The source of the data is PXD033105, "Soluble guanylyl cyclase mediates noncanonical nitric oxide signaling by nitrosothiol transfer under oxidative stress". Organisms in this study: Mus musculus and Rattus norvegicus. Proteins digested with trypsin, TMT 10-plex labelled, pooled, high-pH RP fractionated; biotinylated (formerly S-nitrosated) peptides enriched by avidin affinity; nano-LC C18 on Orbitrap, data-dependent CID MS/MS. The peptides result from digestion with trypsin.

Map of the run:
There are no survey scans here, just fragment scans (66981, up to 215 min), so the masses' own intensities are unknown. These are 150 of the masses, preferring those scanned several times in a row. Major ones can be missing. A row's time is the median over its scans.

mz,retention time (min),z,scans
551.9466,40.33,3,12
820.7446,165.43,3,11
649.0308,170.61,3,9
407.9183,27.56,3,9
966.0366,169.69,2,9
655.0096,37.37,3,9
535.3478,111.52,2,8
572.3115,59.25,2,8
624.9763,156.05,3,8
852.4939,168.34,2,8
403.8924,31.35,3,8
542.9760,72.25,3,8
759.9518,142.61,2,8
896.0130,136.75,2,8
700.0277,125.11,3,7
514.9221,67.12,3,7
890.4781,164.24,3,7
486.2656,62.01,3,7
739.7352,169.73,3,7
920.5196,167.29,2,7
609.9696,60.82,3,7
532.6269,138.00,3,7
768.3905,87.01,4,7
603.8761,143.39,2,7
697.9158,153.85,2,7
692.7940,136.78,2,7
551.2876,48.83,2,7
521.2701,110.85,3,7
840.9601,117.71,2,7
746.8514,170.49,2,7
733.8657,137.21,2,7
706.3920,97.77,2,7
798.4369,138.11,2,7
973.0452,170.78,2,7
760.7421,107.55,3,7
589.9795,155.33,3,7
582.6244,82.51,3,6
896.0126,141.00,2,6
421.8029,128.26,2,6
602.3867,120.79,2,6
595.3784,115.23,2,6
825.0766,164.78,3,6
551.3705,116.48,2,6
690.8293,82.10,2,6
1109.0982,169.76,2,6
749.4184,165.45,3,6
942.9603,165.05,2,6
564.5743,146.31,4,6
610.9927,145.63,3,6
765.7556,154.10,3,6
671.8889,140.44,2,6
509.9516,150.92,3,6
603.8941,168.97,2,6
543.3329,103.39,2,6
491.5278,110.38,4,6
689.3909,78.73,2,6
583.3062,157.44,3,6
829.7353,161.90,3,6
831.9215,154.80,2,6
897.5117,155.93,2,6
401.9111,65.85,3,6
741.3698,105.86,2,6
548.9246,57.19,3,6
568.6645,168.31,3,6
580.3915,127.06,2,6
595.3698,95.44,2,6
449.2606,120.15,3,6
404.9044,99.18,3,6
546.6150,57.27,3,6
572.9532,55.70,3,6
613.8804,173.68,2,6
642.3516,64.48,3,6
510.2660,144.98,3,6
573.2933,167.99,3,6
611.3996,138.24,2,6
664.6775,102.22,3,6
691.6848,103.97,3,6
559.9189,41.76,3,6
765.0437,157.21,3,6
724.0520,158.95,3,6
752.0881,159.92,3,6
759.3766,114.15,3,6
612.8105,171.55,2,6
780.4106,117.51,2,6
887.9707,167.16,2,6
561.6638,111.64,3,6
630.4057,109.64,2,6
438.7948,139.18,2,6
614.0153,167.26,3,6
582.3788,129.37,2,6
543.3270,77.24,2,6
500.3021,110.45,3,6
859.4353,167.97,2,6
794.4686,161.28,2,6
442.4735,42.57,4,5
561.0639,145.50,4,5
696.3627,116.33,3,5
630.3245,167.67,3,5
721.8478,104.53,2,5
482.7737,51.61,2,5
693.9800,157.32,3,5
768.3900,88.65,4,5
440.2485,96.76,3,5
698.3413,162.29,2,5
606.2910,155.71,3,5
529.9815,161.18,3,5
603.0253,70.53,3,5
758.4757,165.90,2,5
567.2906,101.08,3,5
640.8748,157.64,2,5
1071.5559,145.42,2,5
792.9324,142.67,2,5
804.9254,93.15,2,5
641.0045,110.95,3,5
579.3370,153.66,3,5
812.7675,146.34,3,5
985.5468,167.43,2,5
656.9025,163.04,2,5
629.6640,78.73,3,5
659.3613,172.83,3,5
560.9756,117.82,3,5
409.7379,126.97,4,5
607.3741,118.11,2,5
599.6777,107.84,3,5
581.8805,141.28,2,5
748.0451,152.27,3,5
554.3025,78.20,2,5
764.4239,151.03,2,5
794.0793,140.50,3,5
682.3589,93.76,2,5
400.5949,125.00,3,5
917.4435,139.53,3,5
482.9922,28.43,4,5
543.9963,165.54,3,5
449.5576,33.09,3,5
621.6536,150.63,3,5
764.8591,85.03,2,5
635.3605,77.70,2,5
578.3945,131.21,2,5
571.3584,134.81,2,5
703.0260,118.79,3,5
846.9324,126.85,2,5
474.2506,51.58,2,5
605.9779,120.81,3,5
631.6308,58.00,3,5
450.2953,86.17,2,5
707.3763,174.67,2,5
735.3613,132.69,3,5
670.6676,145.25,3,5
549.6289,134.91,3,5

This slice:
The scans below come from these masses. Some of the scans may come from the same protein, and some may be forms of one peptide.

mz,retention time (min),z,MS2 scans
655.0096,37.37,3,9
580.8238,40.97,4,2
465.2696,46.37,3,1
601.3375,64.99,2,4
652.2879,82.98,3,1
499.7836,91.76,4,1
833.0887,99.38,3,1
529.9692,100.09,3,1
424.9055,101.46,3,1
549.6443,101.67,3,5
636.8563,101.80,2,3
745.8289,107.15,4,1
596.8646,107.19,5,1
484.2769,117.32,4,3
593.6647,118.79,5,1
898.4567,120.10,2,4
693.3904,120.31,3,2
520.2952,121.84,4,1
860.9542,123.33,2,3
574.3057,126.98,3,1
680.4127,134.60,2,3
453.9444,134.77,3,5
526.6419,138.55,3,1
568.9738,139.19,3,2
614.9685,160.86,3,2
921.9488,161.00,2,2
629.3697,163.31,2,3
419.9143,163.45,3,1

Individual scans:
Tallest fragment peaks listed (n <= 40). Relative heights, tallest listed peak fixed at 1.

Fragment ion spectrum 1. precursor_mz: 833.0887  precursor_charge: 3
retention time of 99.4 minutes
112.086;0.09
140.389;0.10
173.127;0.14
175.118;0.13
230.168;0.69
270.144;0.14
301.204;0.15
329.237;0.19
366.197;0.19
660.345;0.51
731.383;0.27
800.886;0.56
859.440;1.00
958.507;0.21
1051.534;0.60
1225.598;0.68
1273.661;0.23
Candidate: [+229.1629]-AASGSGAQVGGSISSGSSASSVTVTR - 90%
Protein: Prelamin-A/C (Lmna, P48679, Rattus norvegicus)
Peak assignments:
R-NH3 immonium 112.09
y1 175.12
whole tag 230.17
b1 301.20
b6 660.35
b7 731.38
b8 859.44
b9 958.51
y11 1051.53
y13 1225.60

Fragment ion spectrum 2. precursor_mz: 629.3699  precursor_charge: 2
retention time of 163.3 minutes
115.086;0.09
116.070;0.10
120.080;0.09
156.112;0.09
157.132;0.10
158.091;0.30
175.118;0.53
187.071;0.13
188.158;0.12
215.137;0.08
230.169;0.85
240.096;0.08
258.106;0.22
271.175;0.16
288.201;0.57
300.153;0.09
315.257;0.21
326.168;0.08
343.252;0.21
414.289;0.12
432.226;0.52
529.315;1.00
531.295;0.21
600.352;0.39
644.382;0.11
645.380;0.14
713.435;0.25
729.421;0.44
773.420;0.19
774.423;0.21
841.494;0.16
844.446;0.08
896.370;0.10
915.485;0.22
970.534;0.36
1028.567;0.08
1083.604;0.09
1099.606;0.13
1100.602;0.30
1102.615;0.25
Candidate: [+229.1629]-LADALQELR - 99%
Protein: Prelamin-A/C (Lmna, P48679, Rattus norvegicus)
Peak assignments:
y1-NH3 158.09
y1 175.12
int(AD) 187.07
whole tag 230.17
int(QE-H2O) 240.10
int(QE) 258.11
y2-NH3 271.18
y2 288.20
int(DAL) 300.15
a1 315.26
b1 343.25
b2 414.29
b3 529.32
b4 600.35
b5 713.44
y6 729.42
b6 841.49
y7 844.45
y8 915.49
b7 970.53

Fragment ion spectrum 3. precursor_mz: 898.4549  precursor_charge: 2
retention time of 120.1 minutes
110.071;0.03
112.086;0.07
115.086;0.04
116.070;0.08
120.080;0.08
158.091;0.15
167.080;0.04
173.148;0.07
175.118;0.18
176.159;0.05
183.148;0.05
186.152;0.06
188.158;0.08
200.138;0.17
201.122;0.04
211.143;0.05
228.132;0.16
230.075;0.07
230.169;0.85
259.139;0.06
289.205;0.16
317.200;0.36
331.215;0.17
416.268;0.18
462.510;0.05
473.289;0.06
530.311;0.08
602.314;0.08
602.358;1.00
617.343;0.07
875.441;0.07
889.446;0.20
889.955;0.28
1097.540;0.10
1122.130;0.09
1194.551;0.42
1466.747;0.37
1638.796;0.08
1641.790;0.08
Candidate: [+229.1629]-SVGGSGGGSFGDNLVTR - 99%
Protein: Prelamin-A/C (Lmna, P48679, Rattus norvegicus)
Peak assignments:
R-NH3 immonium 112.09
F immonium 120.08
y1-NH3 158.09
y1 175.12
int(NL-CO) 200.14
int(VT) 201.12
int(NL) 228.13
int(DN) 230.08
whole tag 230.17
y2-NH3 259.14
a1 289.21
b1 317.20
b2 416.27
b3 473.29
b4 530.31
y5 602.36
b5 617.34
b9 875.44
p-H2O²⁺ 889.45
p-H2O²⁺ iso1 889.96
b12 1194.55

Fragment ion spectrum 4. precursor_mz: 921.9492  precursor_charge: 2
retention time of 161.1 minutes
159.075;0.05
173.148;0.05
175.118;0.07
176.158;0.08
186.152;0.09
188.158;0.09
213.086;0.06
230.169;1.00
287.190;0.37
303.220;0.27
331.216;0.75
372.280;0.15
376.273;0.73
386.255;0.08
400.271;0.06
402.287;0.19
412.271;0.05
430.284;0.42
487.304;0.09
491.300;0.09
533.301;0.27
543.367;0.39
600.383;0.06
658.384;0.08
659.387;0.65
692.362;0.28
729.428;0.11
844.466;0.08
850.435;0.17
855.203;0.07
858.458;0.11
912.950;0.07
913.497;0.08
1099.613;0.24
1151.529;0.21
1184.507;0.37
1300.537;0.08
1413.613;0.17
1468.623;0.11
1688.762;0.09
Candidate: [+229.1629]-TVLC[+45.9877]GTC[+45.9877]GQPADK[+229.1629] - 99%
Protein: Prelamin-A/C (Lmna, P48679, Rattus norvegicus)
Peak assignments:
int(GT) 159.08
whole tag 230.17
a1 303.22
b1 331.22
y1 376.27
a2 402.29
b2-H2O 412.27
b2 430.28
y2 491.30
b3 543.37
y4 659.39
b4 692.36
y6 844.47
b6 850.44
p-H2O²⁺ 912.95
y9 1151.53
b9 1184.51
y10 1300.54
y11 1413.61

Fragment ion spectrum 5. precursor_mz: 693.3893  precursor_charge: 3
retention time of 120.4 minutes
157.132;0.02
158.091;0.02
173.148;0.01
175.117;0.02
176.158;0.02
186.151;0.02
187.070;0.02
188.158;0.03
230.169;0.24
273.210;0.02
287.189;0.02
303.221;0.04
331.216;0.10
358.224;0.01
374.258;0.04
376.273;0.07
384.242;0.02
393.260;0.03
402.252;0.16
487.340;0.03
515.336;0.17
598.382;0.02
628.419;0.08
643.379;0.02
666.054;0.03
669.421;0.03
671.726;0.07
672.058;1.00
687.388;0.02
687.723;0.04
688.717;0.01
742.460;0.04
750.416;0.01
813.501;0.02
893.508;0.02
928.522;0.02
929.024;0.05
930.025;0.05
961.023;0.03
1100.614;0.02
Candidate: [+229.1629]-TALINATGEEVAM[+15.9949]RK[+229.1629] - 95%
Protein: Prelamin-A/C (Lmna, P48679, Rattus norvegicus)
Peak assignments:
whole tag 230.17
a1 303.22
b1 331.22
a2 374.26
y1 376.27
b2-H2O 384.24
b2 402.25
a3 487.34
b3 515.34
b4 628.42
p-CH4SO³⁺ 672.06
p-H2O³⁺ 687.39
p-H2O³⁺ iso1 687.72
b5 742.46
b6 813.50
b9 1100.61

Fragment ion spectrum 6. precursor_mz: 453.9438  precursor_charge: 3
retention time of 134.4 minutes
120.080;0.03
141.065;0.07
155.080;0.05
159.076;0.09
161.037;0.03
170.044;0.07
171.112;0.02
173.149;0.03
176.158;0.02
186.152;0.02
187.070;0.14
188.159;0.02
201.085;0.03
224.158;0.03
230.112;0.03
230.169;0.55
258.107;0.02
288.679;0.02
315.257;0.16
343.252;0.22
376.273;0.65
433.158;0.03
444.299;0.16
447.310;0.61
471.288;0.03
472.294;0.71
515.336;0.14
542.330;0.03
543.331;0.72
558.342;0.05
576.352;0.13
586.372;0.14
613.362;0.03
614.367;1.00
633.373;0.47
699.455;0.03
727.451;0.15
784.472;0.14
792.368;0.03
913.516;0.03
Candidate: [+229.1629]-LEAALGEAK[+229.1629] - 99%
Protein: Prelamin-A/C (Lmna, P48679, Rattus norvegicus)
Peak assignments:
int(GE-CO) 159.08
int(LG) 171.11
int(GE) 187.07
int(EA) 201.09
y2²⁺ 224.16
whole tag 230.17
int(GEA) 258.11
y3²⁺ 288.68
a1 315.26
b1 343.25
y1 376.27
a2 444.30
y2 447.31
b2 472.29
a3 515.34
b3 543.33
y3-H2O 558.34
y3 576.35
a4 586.37
b4 614.37
y4 633.37
a5 699.46
b5 727.45
b6 784.47
b7 913.52

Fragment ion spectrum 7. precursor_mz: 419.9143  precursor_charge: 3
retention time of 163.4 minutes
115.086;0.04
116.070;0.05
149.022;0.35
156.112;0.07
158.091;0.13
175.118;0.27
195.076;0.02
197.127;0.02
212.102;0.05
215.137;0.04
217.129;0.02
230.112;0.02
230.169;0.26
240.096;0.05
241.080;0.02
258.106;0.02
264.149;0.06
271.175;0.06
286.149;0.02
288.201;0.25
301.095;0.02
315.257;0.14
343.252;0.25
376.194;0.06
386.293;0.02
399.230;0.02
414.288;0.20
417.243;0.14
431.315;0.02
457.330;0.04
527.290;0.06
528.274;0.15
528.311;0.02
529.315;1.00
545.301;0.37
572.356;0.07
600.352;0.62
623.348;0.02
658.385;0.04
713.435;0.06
Same neutral mass as scan 2, in a different charge state and at about the same time. Shared peaks include scan 2's b1, b2, b3, b4, b5, y1 and y2.
Candidate: [+229.1629]-LADALQELR - 99%
Protein: Prelamin-A/C (Lmna, P48679, Rattus norvegicus)
Peak assignments:
y1-NH3 158.09
y1 175.12
int(QE-CO) 230.11
whole tag 230.17
int(QE-H2O) 240.10
int(QE) 258.11
y4-H2O²⁺ 264.15
y2-NH3 271.18
y2 288.20
a1 315.26
b1 343.25
a2 386.29
y3-H2O 399.23
b2 414.29
y3 417.24
y4-H2O 527.29
y4-NH3 528.27
b3 529.32
y4 545.30
a4 572.36
b4 600.35
y5 658.39
b5 713.44

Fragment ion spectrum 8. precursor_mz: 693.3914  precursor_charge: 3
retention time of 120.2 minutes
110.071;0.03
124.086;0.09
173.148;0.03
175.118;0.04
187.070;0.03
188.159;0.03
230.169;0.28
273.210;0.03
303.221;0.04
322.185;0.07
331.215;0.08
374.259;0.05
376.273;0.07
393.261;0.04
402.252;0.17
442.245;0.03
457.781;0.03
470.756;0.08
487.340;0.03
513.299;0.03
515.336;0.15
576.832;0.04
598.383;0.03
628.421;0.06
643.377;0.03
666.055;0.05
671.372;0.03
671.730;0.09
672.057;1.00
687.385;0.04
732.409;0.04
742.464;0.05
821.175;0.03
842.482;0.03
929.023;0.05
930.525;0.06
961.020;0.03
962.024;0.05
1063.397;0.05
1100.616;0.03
Same precursor as scan 5 and at about the same time. Shared peaks include that scan's b1, b2, b3, b4, b5, b9 and y1.
Candidate: [+229.1629]-TALINATGEEVAM[+15.9949]RK[+229.1629] - 99%
Protein: Prelamin-A/C (Lmna, P48679, Rattus norvegicus)
Peak assignments:
whole tag 230.17
a1 303.22
b1 331.22
a2 374.26
y1 376.27
b2 402.25
a3 487.34
b3 515.34
b4 628.42
p-CH4SO³⁺ 672.06
p-H2O³⁺ 687.39
b5 742.46
b9 1100.62

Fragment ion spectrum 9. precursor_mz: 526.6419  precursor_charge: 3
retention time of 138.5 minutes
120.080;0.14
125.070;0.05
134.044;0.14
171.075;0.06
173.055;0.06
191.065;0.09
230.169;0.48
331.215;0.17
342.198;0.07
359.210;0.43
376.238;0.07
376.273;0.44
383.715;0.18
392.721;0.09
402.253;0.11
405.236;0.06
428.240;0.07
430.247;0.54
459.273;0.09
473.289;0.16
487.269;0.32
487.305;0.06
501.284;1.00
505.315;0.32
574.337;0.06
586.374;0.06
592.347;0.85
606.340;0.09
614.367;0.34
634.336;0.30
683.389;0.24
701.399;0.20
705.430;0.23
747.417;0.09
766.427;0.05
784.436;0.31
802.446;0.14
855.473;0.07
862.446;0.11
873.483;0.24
Candidate: [+229.1629]-EAALSTALSEK[+229.1629] - 99%
Protein: Prelamin-A/C (Lmna, P48679, Rattus norvegicus)
Peak assignments:
whole tag 230.17
a1 331.22
b1 359.21
y1 376.27
a2 402.25
b2 430.25
a3 473.29
y2-H2O 487.31
b3 501.28
y2 505.32
y3-H2O 574.34
a4 586.37
y3 592.35
b4 614.37
b5-H2O 683.39
b5 701.40
y4 705.43
b6-H2O 784.44
b6 802.45
b7-H2O 855.47
b7 873.48

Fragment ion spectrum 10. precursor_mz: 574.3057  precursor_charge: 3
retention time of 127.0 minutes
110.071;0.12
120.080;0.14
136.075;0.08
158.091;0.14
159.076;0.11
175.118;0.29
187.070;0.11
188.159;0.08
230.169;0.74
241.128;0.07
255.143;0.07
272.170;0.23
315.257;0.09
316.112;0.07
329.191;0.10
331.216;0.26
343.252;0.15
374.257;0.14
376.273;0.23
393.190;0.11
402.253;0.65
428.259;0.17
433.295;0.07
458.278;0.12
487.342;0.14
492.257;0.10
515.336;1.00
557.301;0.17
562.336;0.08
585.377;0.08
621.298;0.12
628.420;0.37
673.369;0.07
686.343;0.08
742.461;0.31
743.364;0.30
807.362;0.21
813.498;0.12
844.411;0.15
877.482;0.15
Relative to scan 5, the neutral mass is about 357.25 Da lighter. Recurring here: that scan's b1, b2, b3, b4, b5 and b6.
Candidate: [+229.1629]-TALINATGEEVAM[+15.9949]R - 99%
Protein: Prelamin-A/C (Lmna, P48679, Rattus norvegicus)
Peak assignments:
y1-NH3 158.09
int(TG) 159.08
y1 175.12
int(GE) 187.07
whole tag 230.17
int(GEE) 316.11
y3-CH4SO 329.19
b1 331.22
a2 374.26
y3 393.19
b2 402.25
y4-CH4SO 428.26
a3 487.34
y4 492.26
b3 515.34
y5-CH4SO 557.30
y5 621.30
b4 628.42
y6-CH4SO 686.34
b5 742.46
y7-CH4SO 743.36
y7 807.36
b6 813.50
y8-CH4SO 844.41

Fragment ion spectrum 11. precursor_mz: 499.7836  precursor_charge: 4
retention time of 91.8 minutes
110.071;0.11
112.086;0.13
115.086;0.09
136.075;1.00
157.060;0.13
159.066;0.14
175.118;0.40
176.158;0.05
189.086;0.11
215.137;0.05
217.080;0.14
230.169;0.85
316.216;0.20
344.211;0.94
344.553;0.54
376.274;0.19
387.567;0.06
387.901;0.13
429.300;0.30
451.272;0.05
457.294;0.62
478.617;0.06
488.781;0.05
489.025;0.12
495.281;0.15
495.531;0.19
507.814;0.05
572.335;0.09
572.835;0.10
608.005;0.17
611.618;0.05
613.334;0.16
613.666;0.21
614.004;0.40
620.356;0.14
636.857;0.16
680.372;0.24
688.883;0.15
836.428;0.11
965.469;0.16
Candidate: [+229.1629]-NIYSEELRETK[+229.1629]R - 99%
Protein: Prelamin-A/C (Lmna, P48679, Rattus norvegicus)
Peak assignments:
R-NH3 immonium 112.09
Y immonium 136.08
y1 175.12
int(SE-CO) 189.09
int(SE) 217.08
whole tag 230.17
a1 316.22
b1 344.21
y6³⁺ 344.55
y7³⁺ 387.57
a2 429.30
y5-NH3²⁺ 451.27
b2 457.29
p-H2O⁴⁺ 495.28
p-H2O⁴⁺ iso1 495.53
y6-NH3²⁺ 507.81
y7-NH3²⁺ 572.34
y7-NH3²⁺ iso1 572.84
b11³⁺ 608.01
b3 620.36
y8-NH3²⁺ 636.86
y9-NH3²⁺ 680.37
y9²⁺ 688.88
b5 836.43
b6 965.47

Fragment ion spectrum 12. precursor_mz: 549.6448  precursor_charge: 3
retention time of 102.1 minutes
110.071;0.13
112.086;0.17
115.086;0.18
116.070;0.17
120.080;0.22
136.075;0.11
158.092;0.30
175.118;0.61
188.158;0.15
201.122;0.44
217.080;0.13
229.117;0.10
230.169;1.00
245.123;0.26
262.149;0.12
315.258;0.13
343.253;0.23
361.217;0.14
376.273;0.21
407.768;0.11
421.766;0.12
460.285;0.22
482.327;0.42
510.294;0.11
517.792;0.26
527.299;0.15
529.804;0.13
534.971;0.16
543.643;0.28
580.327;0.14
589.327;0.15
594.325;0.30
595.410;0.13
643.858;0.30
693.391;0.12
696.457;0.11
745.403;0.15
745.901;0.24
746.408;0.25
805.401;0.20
Candidate: [+229.1629]-LRITESEEVVSR - 99%
Protein: Prelamin-A/C (Lmna, P48679, Rattus norvegicus)
Peak assignments:
R-NH3 immonium 112.09
y1-NH3 158.09
y1 175.12
int(EV-CO) 201.12
int(ES) 217.08
int(EV) 229.12
whole tag 230.17
y2-NH3 245.12
y2 262.15
a1 315.26
b1 343.25
y3 361.22
b5²⁺ 421.77
y4 460.29
b2-NH3 482.33
b7²⁺ 529.80
p-H2O³⁺ 543.64
y5 589.33
b8²⁺ 594.33
b3-NH3 595.41
b9²⁺ 643.86
b10²⁺ 693.39
b4-NH3 696.46
y7 805.40

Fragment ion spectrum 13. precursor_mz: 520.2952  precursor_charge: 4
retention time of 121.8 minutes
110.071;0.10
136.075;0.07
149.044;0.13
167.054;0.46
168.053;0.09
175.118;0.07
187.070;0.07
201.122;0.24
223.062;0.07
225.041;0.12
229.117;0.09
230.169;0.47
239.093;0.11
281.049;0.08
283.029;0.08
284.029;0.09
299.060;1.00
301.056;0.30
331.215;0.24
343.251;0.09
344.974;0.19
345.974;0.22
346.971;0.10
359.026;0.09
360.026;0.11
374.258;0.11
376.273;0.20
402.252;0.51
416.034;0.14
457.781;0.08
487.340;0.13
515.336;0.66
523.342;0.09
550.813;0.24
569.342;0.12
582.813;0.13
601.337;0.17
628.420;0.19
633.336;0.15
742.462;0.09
Same neutral mass as scan 8, at another charge, but 2 min later. The peaks in common include scan 8's b1, b2, b3, b4, b5 and y1.
Candidate: [+229.1629]-TALINATGEEVAM[+15.9949]RK[+229.1629] - 99%
Protein: Prelamin-A/C (Lmna, P48679, Rattus norvegicus)
Peak assignments:
whole tag 230.17
b1 331.22
a2 374.26
y1 376.27
b2 402.25
a3 487.34
b3 515.34
y8-CH4SO²⁺ 550.81
y8²⁺ 582.81
y9-CH4SO²⁺ 601.34
b4 628.42
y9²⁺ 633.34
b5 742.46

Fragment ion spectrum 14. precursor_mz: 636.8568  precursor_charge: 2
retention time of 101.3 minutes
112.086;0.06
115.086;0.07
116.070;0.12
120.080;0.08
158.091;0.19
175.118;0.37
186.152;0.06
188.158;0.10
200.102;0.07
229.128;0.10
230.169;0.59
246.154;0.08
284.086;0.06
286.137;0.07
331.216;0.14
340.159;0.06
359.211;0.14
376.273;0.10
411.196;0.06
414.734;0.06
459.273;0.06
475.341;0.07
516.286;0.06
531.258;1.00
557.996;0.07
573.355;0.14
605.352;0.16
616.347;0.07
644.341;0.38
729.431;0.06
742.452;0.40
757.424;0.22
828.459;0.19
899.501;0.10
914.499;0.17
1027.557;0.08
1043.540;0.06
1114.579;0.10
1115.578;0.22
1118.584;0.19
Candidate: [+229.1629]-EGDLLAAQAR - 99%
Protein: Prelamin-A/C (Lmna, P48679, Rattus norvegicus)
Peak assignments:
R-NH3 immonium 112.09
y1-NH3 158.09
y1 175.12
int(AQ) 200.10
y2-NH3 229.13
whole tag 230.17
y2 246.15
int(GDL) 286.14
a1 331.22
b1 359.21
y5 516.29
b3 531.26
a4 616.35
b4 644.34
a5 729.43
y7 742.45
b5 757.42
b6 828.46
b7 899.50
y9 914.50
b8 1027.56

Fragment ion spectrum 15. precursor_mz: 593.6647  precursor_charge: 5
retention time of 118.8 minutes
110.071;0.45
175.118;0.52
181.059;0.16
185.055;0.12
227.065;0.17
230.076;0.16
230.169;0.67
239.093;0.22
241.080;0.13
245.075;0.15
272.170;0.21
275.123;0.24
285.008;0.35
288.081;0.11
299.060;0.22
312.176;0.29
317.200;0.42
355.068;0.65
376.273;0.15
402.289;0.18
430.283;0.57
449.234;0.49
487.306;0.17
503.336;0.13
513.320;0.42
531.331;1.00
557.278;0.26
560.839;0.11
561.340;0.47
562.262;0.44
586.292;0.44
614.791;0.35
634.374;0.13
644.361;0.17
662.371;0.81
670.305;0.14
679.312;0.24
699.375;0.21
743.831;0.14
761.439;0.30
Candidate: [+229.1629]-SLTMVEDNDDEEEDGDELLHHHR - 99%
Protein: Prelamin-A/C (Lmna, P48679, Rattus norvegicus)
Peak assignments:
H immonium 110.07
y1 175.12
int(ED-H2O) 227.07
int(DN) 230.08
whole tag 230.17
int(ED) 245.08
int(HH) 275.12
int(DGD) 288.08
y2 312.18
b1 317.20
a2 402.29
b2 430.28
y3 449.23
a3 503.34
b3-H2O 513.32
b3 531.33
y9²⁺ 557.28
y4 586.29
y10²⁺ 614.79
a4 634.37
b4-H2O 644.36
b4 662.37
y11-H2O²⁺ 670.31
y11²⁺ 679.31
y5 699.38
y12²⁺ 743.83
b5 761.44

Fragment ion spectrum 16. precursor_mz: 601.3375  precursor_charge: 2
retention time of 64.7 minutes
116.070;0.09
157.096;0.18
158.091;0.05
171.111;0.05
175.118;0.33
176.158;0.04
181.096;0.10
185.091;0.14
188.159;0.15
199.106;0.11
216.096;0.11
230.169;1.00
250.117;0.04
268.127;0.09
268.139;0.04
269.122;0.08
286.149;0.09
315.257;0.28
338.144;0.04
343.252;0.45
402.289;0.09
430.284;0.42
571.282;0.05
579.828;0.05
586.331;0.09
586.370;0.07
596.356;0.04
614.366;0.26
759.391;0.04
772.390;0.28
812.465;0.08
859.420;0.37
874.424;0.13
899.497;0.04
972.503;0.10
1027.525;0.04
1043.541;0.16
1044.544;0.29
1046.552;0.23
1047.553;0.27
Candidate: [+229.1629]-LSPSPTSQR - 99%
Protein: Prelamin-A/C (Lmna, P48679, Rattus norvegicus)
Peak assignments:
int(SP-CO) 157.10
y1-NH3 158.09
int(PT-CO) 171.11
y1 175.12
int(PT-H2O) 181.10
int(SP) 185.09
int(PT) 199.11
int(SQ) 216.10
whole tag 230.17
y2-NH3 286.15
a1 315.26
b1 343.25
a2 402.29
b2 430.28
y5-NH3 571.28
a4 586.37
b4-H2O 596.36
b4 614.37
y7 772.39
b6 812.47
y8 859.42
b7 899.50

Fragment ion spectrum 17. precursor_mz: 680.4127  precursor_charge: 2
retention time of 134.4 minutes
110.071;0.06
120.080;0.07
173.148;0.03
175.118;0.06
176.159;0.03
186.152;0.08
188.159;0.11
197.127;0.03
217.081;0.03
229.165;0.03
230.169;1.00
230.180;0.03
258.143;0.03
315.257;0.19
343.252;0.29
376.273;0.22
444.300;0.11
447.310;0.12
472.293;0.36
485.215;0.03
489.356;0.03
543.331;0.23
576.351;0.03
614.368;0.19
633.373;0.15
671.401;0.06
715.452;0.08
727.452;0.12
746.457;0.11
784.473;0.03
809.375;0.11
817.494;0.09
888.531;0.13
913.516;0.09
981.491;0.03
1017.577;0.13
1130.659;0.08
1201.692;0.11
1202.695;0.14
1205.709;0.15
Same neutral mass as scan 6, at another charge and at about the same time. The peaks in common include that scan's b4, b5, b6, b7, y1, y2, y3 and y4.
Candidate: [+229.1629]-LEAALGEAK[+229.1629] - 99%
Protein: Prelamin-A/C (Lmna, P48679, Rattus norvegicus)
Peak assignments:
whole tag 230.17
a1 315.26
b1 343.25
y1 376.27
a2 444.30
y2 447.31
b2 472.29
b3 543.33
y3 576.35
b4 614.37
y4 633.37
p-H2O²⁺ 671.40
b5 727.45
y5 746.46
b6 784.47
y6 817.49
y7 888.53
b7 913.52
y8 1017.58

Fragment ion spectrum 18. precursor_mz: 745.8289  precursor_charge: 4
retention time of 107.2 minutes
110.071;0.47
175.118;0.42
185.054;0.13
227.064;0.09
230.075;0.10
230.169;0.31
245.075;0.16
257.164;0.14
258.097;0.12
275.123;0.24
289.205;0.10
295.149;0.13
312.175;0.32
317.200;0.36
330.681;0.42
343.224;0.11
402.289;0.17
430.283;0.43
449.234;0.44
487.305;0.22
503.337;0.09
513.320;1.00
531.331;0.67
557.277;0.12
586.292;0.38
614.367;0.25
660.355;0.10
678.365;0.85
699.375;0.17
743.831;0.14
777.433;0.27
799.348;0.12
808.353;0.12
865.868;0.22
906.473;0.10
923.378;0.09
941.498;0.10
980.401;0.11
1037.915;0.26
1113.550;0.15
Compared with scan 15, this peptide measures about 16.00 Da heavier. Recurring here: scan 15's b3, y1, y2, y3, y4, y5, y9²⁺ and y12²⁺. Moved by the same mass: that scan's b4 to 678.37, b5 to 777.43.
Candidate: [+229.1629]-SLTM[+15.9949]VEDNDDEEEDGDELLHHHR - 99%
Protein: Prelamin-A/C (Lmna, P48679, Rattus norvegicus)
Peak assignments:
H immonium 110.07
y1 175.12
int(ED-H2O) 227.06
int(DN) 230.08
whole tag 230.17
int(ED) 245.08
int(HH) 275.12
a1 289.21
y2-NH3 295.15
y2 312.18
b1 317.20
a2 402.29
b2 430.28
y3 449.23
a3 503.34
b3-H2O 513.32
b3 531.33
y9²⁺ 557.28
y4 586.29
b4-CH4SO 614.37
b4-H2O 660.36
b4 678.37
y5 699.38
y12²⁺ 743.83
b5 777.43
y13-H2O²⁺ 799.35
y13²⁺ 808.35
y14²⁺ 865.87
b6 906.47
y15²⁺ 923.38
y7 941.50
y16²⁺ 980.40
y17²⁺ 1037.92
y9 1113.55

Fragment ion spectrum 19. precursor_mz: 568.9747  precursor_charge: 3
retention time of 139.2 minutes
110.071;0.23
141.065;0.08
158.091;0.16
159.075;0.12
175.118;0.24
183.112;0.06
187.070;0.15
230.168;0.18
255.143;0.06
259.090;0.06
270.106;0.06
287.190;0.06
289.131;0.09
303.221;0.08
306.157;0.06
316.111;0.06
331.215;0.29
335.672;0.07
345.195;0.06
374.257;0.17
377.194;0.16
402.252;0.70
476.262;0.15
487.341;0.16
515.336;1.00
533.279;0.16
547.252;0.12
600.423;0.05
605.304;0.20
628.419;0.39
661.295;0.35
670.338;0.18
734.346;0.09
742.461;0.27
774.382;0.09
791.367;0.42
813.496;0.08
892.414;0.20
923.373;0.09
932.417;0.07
Against scan 10, the neutral mass is about 15.99 Da lighter. Shared peaks include scan 10's b1, b2, b3, b4, b5, b6 and y1. Moved by the same mass: scan 10's y3 to 377.19, y4 to 476.26, y5 to 605.30, y7 to 791.37.
Candidate: [+229.1629]-TALINATGEEVAMR - 99%
Protein: Prelamin-A/C (Lmna, P48679, Rattus norvegicus)
Peak assignments:
int(TG-H2O) 141.07
y1-NH3 158.09
int(TG) 159.08
y1 175.12
int(GE) 187.07
whole tag 230.17
int(EE) 259.09
y2-NH3 289.13
a1 303.22
y2 306.16
int(GEE) 316.11
b1 331.22
a2 374.26
y3 377.19
b2 402.25
y4 476.26
a3 487.34
b3 515.34
a4 600.42
y5 605.30
b4 628.42
y6 734.35
b5 742.46
y7 791.37
b6 813.50
y8 892.41

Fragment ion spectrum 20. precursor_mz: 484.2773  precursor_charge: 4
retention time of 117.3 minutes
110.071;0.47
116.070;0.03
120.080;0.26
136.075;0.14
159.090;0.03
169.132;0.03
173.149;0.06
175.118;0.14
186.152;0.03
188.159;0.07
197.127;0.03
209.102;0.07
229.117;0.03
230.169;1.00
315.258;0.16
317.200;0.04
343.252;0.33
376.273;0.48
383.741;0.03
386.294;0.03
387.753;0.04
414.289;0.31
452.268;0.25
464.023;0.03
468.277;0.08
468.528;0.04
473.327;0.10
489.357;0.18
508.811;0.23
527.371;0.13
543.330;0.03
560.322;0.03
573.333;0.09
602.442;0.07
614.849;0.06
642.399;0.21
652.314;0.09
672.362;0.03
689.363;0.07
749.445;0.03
Candidate: [+229.1629]-LALDM[+15.9949]EIHAYRK[+229.1629] - 99%
Protein: Prelamin-A/C (Lmna, P48679, Rattus norvegicus)
Peak assignments:
H immonium 110.07
Y immonium 136.08
int(HA) 209.10
int(LD) 229.12
whole tag 230.17
a1 315.26
b1 343.25
y1 376.27
y4²⁺ 383.74
a2 386.29
b2 414.29
y5²⁺ 452.27
p-CH4SO⁴⁺ 468.28
p-CH4SO⁴⁺ iso1 468.53
y6²⁺ 508.81
b3 527.37
y7²⁺ 573.33
b4 642.40
y4-NH3 749.45

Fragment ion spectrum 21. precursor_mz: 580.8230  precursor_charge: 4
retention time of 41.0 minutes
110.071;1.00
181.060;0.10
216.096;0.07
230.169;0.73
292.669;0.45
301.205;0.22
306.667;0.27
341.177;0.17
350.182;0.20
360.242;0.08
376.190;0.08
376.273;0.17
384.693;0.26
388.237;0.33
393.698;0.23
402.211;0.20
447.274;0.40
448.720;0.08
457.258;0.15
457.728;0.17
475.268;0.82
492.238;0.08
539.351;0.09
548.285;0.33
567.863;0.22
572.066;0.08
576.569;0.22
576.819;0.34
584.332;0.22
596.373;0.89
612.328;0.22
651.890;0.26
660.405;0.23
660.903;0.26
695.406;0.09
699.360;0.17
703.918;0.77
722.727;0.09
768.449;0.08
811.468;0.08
Candidate: [+229.1629]-ASSHSSQSQGGGSVTK[+229.1629]K[+229.1629] - 99%
Protein: Prelamin-A/C (Lmna, P48679, Rattus norvegicus)
Peak assignments:
H immonium 110.07
int(SQ) 216.10
whole tag 230.17
b1 301.21
b4²⁺ 306.67
b5-H2O²⁺ 341.18
b5²⁺ 350.18
a2 360.24
y1 376.27
b6-H2O²⁺ 384.69
b2 388.24
b6²⁺ 393.70
a3 447.27
b7-H2O²⁺ 448.72
b3-H2O 457.26
b7²⁺ 457.73
b3 475.27
b8-H2O²⁺ 492.24
y6²⁺ 539.35
y7²⁺ 567.86
p-NH3⁴⁺ 576.57
p-NH3⁴⁺ iso1 576.82
a4 584.33
y8²⁺ 596.37
b4 612.33
y9-NH3²⁺ 651.89
y9²⁺ 660.41
y9²⁺ iso1 660.90
y10-NH3²⁺ 695.41
b5 699.36
y10²⁺ 703.92
y12²⁺ 811.47

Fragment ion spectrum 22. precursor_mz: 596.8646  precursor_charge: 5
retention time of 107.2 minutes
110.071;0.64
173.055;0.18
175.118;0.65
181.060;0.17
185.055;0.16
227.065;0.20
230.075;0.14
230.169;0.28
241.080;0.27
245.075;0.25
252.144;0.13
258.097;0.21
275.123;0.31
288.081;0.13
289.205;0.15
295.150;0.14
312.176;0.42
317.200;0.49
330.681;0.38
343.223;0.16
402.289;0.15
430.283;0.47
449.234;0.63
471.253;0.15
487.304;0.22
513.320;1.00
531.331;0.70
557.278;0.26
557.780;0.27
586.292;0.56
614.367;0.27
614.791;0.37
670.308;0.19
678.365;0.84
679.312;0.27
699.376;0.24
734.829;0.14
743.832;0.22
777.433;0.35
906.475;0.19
The same neutral mass as scan 18, at another charge and at about the same time. The peaks in common include scan 18's b6, y1, y2, y3, y4, y5, y9²⁺ and y12²⁺.
Candidate: [+229.1629]-SLTM[+15.9949]VEDNDDEEEDGDELLHHHR - 99%
Protein: Prelamin-A/C (Lmna, P48679, Rattus norvegicus)
Peak assignments:
H immonium 110.07
int(DG) 173.06
y1 175.12
int(ED-H2O) 227.07
int(DN) 230.08
whole tag 230.17
int(ED) 245.08
int(HH) 275.12
int(DGD) 288.08
a1 289.21
y2-NH3 295.15
y2 312.18
b1 317.20
a2 402.29
b2 430.28
y3 449.23
y7²⁺ 471.25
b3-H2O 513.32
b3 531.33
y9²⁺ 557.28
y9²⁺ iso1 557.78
y4 586.29
b4-CH4SO 614.37
y10²⁺ 614.79
y11-H2O²⁺ 670.31
b4 678.37
y11²⁺ 679.31
y5 699.38
y12-H2O²⁺ 734.83
y12²⁺ 743.83
b5 777.43
b6 906.48

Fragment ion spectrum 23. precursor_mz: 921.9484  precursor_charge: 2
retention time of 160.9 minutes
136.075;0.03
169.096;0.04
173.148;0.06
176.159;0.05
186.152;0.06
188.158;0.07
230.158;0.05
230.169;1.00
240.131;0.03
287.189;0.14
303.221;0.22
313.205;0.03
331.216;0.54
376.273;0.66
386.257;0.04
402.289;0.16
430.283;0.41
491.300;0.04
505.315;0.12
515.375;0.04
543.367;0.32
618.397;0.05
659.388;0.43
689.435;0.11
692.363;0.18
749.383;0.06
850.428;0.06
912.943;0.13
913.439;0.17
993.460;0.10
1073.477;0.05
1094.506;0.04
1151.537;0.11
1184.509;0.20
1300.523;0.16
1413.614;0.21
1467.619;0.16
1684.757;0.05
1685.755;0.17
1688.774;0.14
The same precursor as scan 4 and at about the same time. The peaks in common include that scan's b6, b9, y1, y2, y4, y9, y10 and y11.
Candidate: [+229.1629]-TVLC[+45.9877]GTC[+45.9877]GQPADK[+229.1629] - 99%
Protein: Prelamin-A/C (Lmna, P48679, Rattus norvegicus)
Peak assignments:
int(PA) 169.10
whole tag 230.17
a1 303.22
b1 331.22
y1 376.27
a2 402.29
b2 430.28
y2 491.30
a3 515.38
b3 543.37
y4 659.39
b4 692.36
b5 749.38
b6 850.43
p-H2O²⁺ 912.94
p-NH3²⁺ 913.44
y7 993.46
y8 1094.51
y9 1151.54
b9 1184.51
y10 1300.52
y11 1413.61
b12 1467.62

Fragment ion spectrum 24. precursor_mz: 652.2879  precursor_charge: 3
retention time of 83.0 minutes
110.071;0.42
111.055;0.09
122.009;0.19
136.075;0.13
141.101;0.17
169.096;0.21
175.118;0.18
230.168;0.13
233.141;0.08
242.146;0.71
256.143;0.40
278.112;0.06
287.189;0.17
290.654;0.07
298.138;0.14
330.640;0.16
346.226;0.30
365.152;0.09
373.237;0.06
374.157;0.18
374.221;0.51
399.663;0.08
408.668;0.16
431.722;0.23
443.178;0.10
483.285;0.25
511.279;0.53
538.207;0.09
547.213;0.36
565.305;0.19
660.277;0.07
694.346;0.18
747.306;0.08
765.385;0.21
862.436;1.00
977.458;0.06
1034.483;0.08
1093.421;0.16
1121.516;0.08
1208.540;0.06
Candidate: [+229.1629]-GSHC[+45.9877]SSSGDPAEYNLR - 99%
Protein: Prelamin-A/C (Lmna, P48679, Rattus norvegicus)
Peak assignments:
H immonium 110.07
Y immonium 136.08
int(PA-CO) 141.10
int(PA) 169.10
y1 175.12
whole tag 230.17
b3²⁺ 256.14
int(YN) 278.11
b1 287.19
int(PAE) 298.14
b4²⁺ 330.64
a2 346.23
b5-H2O²⁺ 365.15
b5²⁺ 374.16
b2 374.22
b6-H2O²⁺ 408.67
y7²⁺ 431.72
a3 483.29
b3 511.28
b9-H2O²⁺ 538.21
b9²⁺ 547.21
y4 565.31
b4 660.28
y5 694.35
b5 747.31
y6 765.39
y7 862.44
y8 977.46
y9 1034.48
b9 1093.42
y10 1121.52
y11 1208.54

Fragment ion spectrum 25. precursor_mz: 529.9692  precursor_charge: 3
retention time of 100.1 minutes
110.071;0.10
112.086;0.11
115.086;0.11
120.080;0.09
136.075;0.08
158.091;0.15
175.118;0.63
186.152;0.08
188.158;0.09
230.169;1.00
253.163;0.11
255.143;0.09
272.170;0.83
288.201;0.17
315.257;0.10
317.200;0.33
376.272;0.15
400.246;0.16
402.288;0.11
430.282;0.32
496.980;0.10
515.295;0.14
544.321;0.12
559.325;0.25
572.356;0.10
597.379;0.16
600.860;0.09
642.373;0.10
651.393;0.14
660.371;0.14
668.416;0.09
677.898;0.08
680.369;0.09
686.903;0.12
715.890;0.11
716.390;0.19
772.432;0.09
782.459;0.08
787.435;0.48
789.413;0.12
Candidate: [+229.1629]-SLETENAGLRLR - 99%
Protein: Prelamin-A/C (Lmna, P48679, Rattus norvegicus)
Peak assignments:
R-NH3 immonium 112.09
y1-NH3 158.09
y1 175.12
whole tag 230.17
y2 288.20
b1 317.20
y7²⁺ 400.25
a2 402.29
b2 430.28
y9²⁺ 515.30
b3 559.33
y5-NH3 597.38
b4 660.37
y6-NH3 668.42
y7-NH3 782.46
b5 789.41

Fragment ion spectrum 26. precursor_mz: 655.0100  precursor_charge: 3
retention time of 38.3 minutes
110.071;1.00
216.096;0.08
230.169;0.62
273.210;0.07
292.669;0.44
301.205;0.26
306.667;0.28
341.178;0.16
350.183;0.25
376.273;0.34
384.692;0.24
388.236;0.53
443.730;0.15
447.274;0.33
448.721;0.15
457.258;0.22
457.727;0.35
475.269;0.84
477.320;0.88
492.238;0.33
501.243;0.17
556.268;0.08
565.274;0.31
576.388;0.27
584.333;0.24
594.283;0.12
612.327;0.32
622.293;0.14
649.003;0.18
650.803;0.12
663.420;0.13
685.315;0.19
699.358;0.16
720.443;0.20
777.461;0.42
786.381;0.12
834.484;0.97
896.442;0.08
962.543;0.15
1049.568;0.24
Compared with scan 21, this peptide measures about 357.25 Da lighter. The peaks in common include that scan's b2, b3, b4, b4²⁺, b5, b5²⁺, b7²⁺ and y1.
Candidate: [+229.1629]-ASSHSSQSQGGGSVTK[+229.1629] - 99%
Protein: Prelamin-A/C (Lmna, P48679, Rattus norvegicus)
Peak assignments:
H immonium 110.07
int(SQ) 216.10
whole tag 230.17
a1 273.21
b1 301.21
b4²⁺ 306.67
b5-H2O²⁺ 341.18
b5²⁺ 350.18
y1 376.27
b6-H2O²⁺ 384.69
b2 388.24
a3 447.27
b7-H2O²⁺ 448.72
b3-H2O 457.26
b7²⁺ 457.73
b3 475.27
y2 477.32
b8-H2O²⁺ 492.24
b8²⁺ 501.24
b9-H2O²⁺ 556.27
b9²⁺ 565.27
y3 576.39
a4 584.33
b4 612.33
b11²⁺ 622.29
p-H2O³⁺ 649.00
b12²⁺ 650.80
y4 663.42
b13-H2O²⁺ 685.32
b5 699.36
y5 720.44
y6 777.46
b6 786.38
y7 834.48
b7-H2O 896.44
y8 962.54
y9 1049.57

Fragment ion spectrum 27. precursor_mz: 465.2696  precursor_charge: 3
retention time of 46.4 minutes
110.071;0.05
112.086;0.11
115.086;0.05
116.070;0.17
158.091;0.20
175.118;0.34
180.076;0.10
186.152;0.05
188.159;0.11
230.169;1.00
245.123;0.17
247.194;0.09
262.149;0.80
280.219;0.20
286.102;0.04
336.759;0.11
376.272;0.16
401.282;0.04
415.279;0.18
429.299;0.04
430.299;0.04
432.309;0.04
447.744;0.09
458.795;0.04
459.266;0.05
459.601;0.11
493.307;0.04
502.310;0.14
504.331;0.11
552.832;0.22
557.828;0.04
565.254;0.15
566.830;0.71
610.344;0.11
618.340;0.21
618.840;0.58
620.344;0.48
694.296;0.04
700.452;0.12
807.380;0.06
Candidate: [+229.1629]-K[+229.1629]LESSESR - 99%
Protein: Prelamin-A/C (Lmna, P48679, Rattus norvegicus)
Peak assignments:
R-NH3 immonium 112.09
y1-NH3 158.09
y1 175.12
whole tag 230.17
y2-NH3 245.12
y2 262.15
b3²⁺ 415.28
b4²⁺ 458.80
p-H2O³⁺ 459.27
b5-H2O²⁺ 493.31
b5²⁺ 502.31
b6-H2O²⁺ 557.83
y5 565.25
b6²⁺ 566.83
b7²⁺ 610.34
y6 694.30
y7 807.38

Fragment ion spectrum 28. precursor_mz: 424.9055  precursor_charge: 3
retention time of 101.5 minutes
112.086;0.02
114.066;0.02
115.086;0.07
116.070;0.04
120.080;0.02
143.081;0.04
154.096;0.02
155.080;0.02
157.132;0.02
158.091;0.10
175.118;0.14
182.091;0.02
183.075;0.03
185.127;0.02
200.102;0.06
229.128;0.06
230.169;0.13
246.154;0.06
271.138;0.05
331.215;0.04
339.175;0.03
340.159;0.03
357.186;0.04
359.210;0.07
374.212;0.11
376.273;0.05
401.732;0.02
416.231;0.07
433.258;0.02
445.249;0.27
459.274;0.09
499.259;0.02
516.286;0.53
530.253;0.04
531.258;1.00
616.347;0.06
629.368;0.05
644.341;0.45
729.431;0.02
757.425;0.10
The same neutral mass as scan 14, at another charge and at about the same time. Recurring here: that scan's b1, b3, b4, b5, y1, y2 and y5.
Candidate: [+229.1629]-EGDLLAAQAR - 99%
Protein: Prelamin-A/C (Lmna, P48679, Rattus norvegicus)
Peak assignments:
R-NH3 immonium 112.09
int(AA-CO) 115.09
int(AA) 143.08
int(LA-CO) 157.13
y1-NH3 158.09
y1 175.12
int(LA) 185.13
int(AQ) 200.10
y2-NH3 229.13
whole tag 230.17
y2 246.15
int(AAQ) 271.14
a1 331.22
y3-NH3 357.19
b1 359.21
y3 374.21
b2 416.23
y4 445.25
y5-NH3 499.26
y5 516.29
b3 531.26
a4 616.35
y6 629.37
b4 644.34
a5 729.43
b5 757.43

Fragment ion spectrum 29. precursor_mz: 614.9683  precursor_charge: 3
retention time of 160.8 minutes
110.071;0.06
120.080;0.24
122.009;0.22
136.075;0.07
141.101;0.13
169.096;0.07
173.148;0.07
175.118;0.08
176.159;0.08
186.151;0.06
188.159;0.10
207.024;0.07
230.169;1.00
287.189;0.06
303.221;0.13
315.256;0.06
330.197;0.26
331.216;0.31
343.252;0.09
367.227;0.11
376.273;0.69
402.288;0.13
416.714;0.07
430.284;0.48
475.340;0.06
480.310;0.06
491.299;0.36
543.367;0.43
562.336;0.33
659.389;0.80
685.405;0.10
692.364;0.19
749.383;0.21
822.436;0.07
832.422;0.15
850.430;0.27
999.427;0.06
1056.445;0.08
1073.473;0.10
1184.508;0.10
The same neutral mass as scan 4, in a different charge state and at about the same time. Recurring here: scan 4's b2, b3, b4, b6, b9, y1, y2 and y4.
Candidate: [+229.1629]-TVLC[+45.9877]GTC[+45.9877]GQPADK[+229.1629] - 99%
Protein: Prelamin-A/C (Lmna, P48679, Rattus norvegicus)
Peak assignments:
int(PA-CO) 141.10
int(PA) 169.10
int(C[+45.9877]G) 207.02
whole tag 230.17
a1 303.22
y4²⁺ 330.20
b1 331.22
y1 376.27
a2 402.29
b2 430.28
y2 491.30
b3 543.37
y3 562.34
y4 659.39
b4 692.36
b5 749.38
a6 822.44
b6-H2O 832.42
b6 850.43
b7 999.43
b8 1056.45
b9 1184.51

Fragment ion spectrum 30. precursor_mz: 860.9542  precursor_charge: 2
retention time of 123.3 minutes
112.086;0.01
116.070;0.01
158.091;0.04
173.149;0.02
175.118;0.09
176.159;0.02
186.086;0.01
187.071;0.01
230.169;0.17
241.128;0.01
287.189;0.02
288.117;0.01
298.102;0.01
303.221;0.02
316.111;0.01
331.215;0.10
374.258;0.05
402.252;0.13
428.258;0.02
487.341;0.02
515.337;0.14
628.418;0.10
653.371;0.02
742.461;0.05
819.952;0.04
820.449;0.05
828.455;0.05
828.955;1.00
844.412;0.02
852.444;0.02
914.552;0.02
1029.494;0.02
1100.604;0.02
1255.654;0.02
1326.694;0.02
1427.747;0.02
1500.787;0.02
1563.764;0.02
The same neutral mass as scan 10, in a different charge state, but 4 min earlier. The peaks in common include that scan's b1, b2, b3, b4, b5 and y1.
Candidate: [+229.1629]-TALINATGEEVAM[+15.9949]R - 99%
Protein: Prelamin-A/C (Lmna, P48679, Rattus norvegicus)
Peak assignments:
R-NH3 immonium 112.09
y1-NH3 158.09
y1 175.12
whole tag 230.17
int(TGE) 288.12
int(GEE-H2O) 298.10
a1 303.22
int(GEE) 316.11
b1 331.22
a2 374.26
b2 402.25
y4-CH4SO 428.26
a3 487.34
b3 515.34
b4 628.42
b5 742.46
p-CH4SO²⁺ 828.96
y8-CH4SO 844.41
p-NH3²⁺ 852.44
b7 914.55
y10-CH4SO 1029.49
b9 1100.60
y12-CH4SO 1255.65
y13-CH4SO 1326.69

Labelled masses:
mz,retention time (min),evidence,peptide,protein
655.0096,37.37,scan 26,[+229.1629]-ASSHSSQSQGGGSVTK[+229.1629],Lmna
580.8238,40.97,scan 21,[+229.1629]-ASSHSSQSQGGGSVTK[+229.1629]K[+229.1629],Lmna
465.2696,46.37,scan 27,[+229.1629]-K[+229.1629]LESSESR,Lmna
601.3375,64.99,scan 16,[+229.1629]-LSPSPTSQR,Lmna
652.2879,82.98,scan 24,[+229.1629]-GSHC[+45.9877]SSSGDPAEYNLR,Lmna
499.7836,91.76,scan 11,[+229.1629]-NIYSEELRETK[+229.1629]R,Lmna
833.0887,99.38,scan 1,[+229.1629]-AASGSGAQVGGSISSGSSASSVTVTR,Lmna
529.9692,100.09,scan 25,[+229.1629]-SLETENAGLRLR,Lmna
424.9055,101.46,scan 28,[+229.1629]-EGDLLAAQAR,Lmna
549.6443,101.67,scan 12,[+229.1629]-LRITESEEVVSR,Lmna
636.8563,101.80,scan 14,[+229.1629]-EGDLLAAQAR,Lmna
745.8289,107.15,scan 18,[+229.1629]-SLTM[+15.9949]VEDNDDEEEDGDELLHHHR,Lmna
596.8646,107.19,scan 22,[+229.1629]-SLTM[+15.9949]VEDNDDEEEDGDELLHHHR,Lmna
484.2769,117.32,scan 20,[+229.1629]-LALDM[+15.9949]EIHAYRK[+229.1629],Lmna
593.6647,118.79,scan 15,[+229.1629]-SLTMVEDNDDEEEDGDELLHHHR,Lmna
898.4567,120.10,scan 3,[+229.1629]-SVGGSGGGSFGDNLVTR,Lmna
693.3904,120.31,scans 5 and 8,[+229.1629]-TALINATGEEVAM[+15.9949]RK[+229.1629],Lmna
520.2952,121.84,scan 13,[+229.1629]-TALINATGEEVAM[+15.9949]RK[+229.1629],Lmna
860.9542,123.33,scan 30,[+229.1629]-TALINATGEEVAM[+15.9949]R,Lmna
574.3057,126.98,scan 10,[+229.1629]-TALINATGEEVAM[+15.9949]R,Lmna
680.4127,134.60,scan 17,[+229.1629]-LEAALGEAK[+229.1629],Lmna
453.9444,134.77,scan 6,[+229.1629]-LEAALGEAK[+229.1629],Lmna
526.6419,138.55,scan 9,[+229.1629]-EAALSTALSEK[+229.1629],Lmna
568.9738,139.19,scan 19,[+229.1629]-TALINATGEEVAMR,Lmna
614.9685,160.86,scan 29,[+229.1629]-TVLC[+45.9877]GTC[+45.9877]GQPADK[+229.1629],Lmna
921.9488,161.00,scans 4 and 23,[+229.1629]-TVLC[+45.9877]GTC[+45.9877]GQPADK[+229.1629],Lmna
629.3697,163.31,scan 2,[+229.1629]-LADALQELR,Lmna
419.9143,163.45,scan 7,[+229.1629]-LADALQELR,Lmna

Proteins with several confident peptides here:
- Scans 1, 2, 3, 4, 5, 6, 7, 8, 9, 10, 11, 12, 13, 14, 15, 16, 17, 18, 19, 20, 21, 22, 23, 24, 25, 26, 27, 28, 29 and 30: 19 peptides of Prelamin-A/C (Lmna, P48679, Rattus norvegicus). These scans cover residues 51-72, 124-133, 145-155, 172-180, 209-220, 241-249, 367-378, 389-397, 402-418, 420-427, 528-542, 546-584, 587-625 and 629-645 of its 665 residues.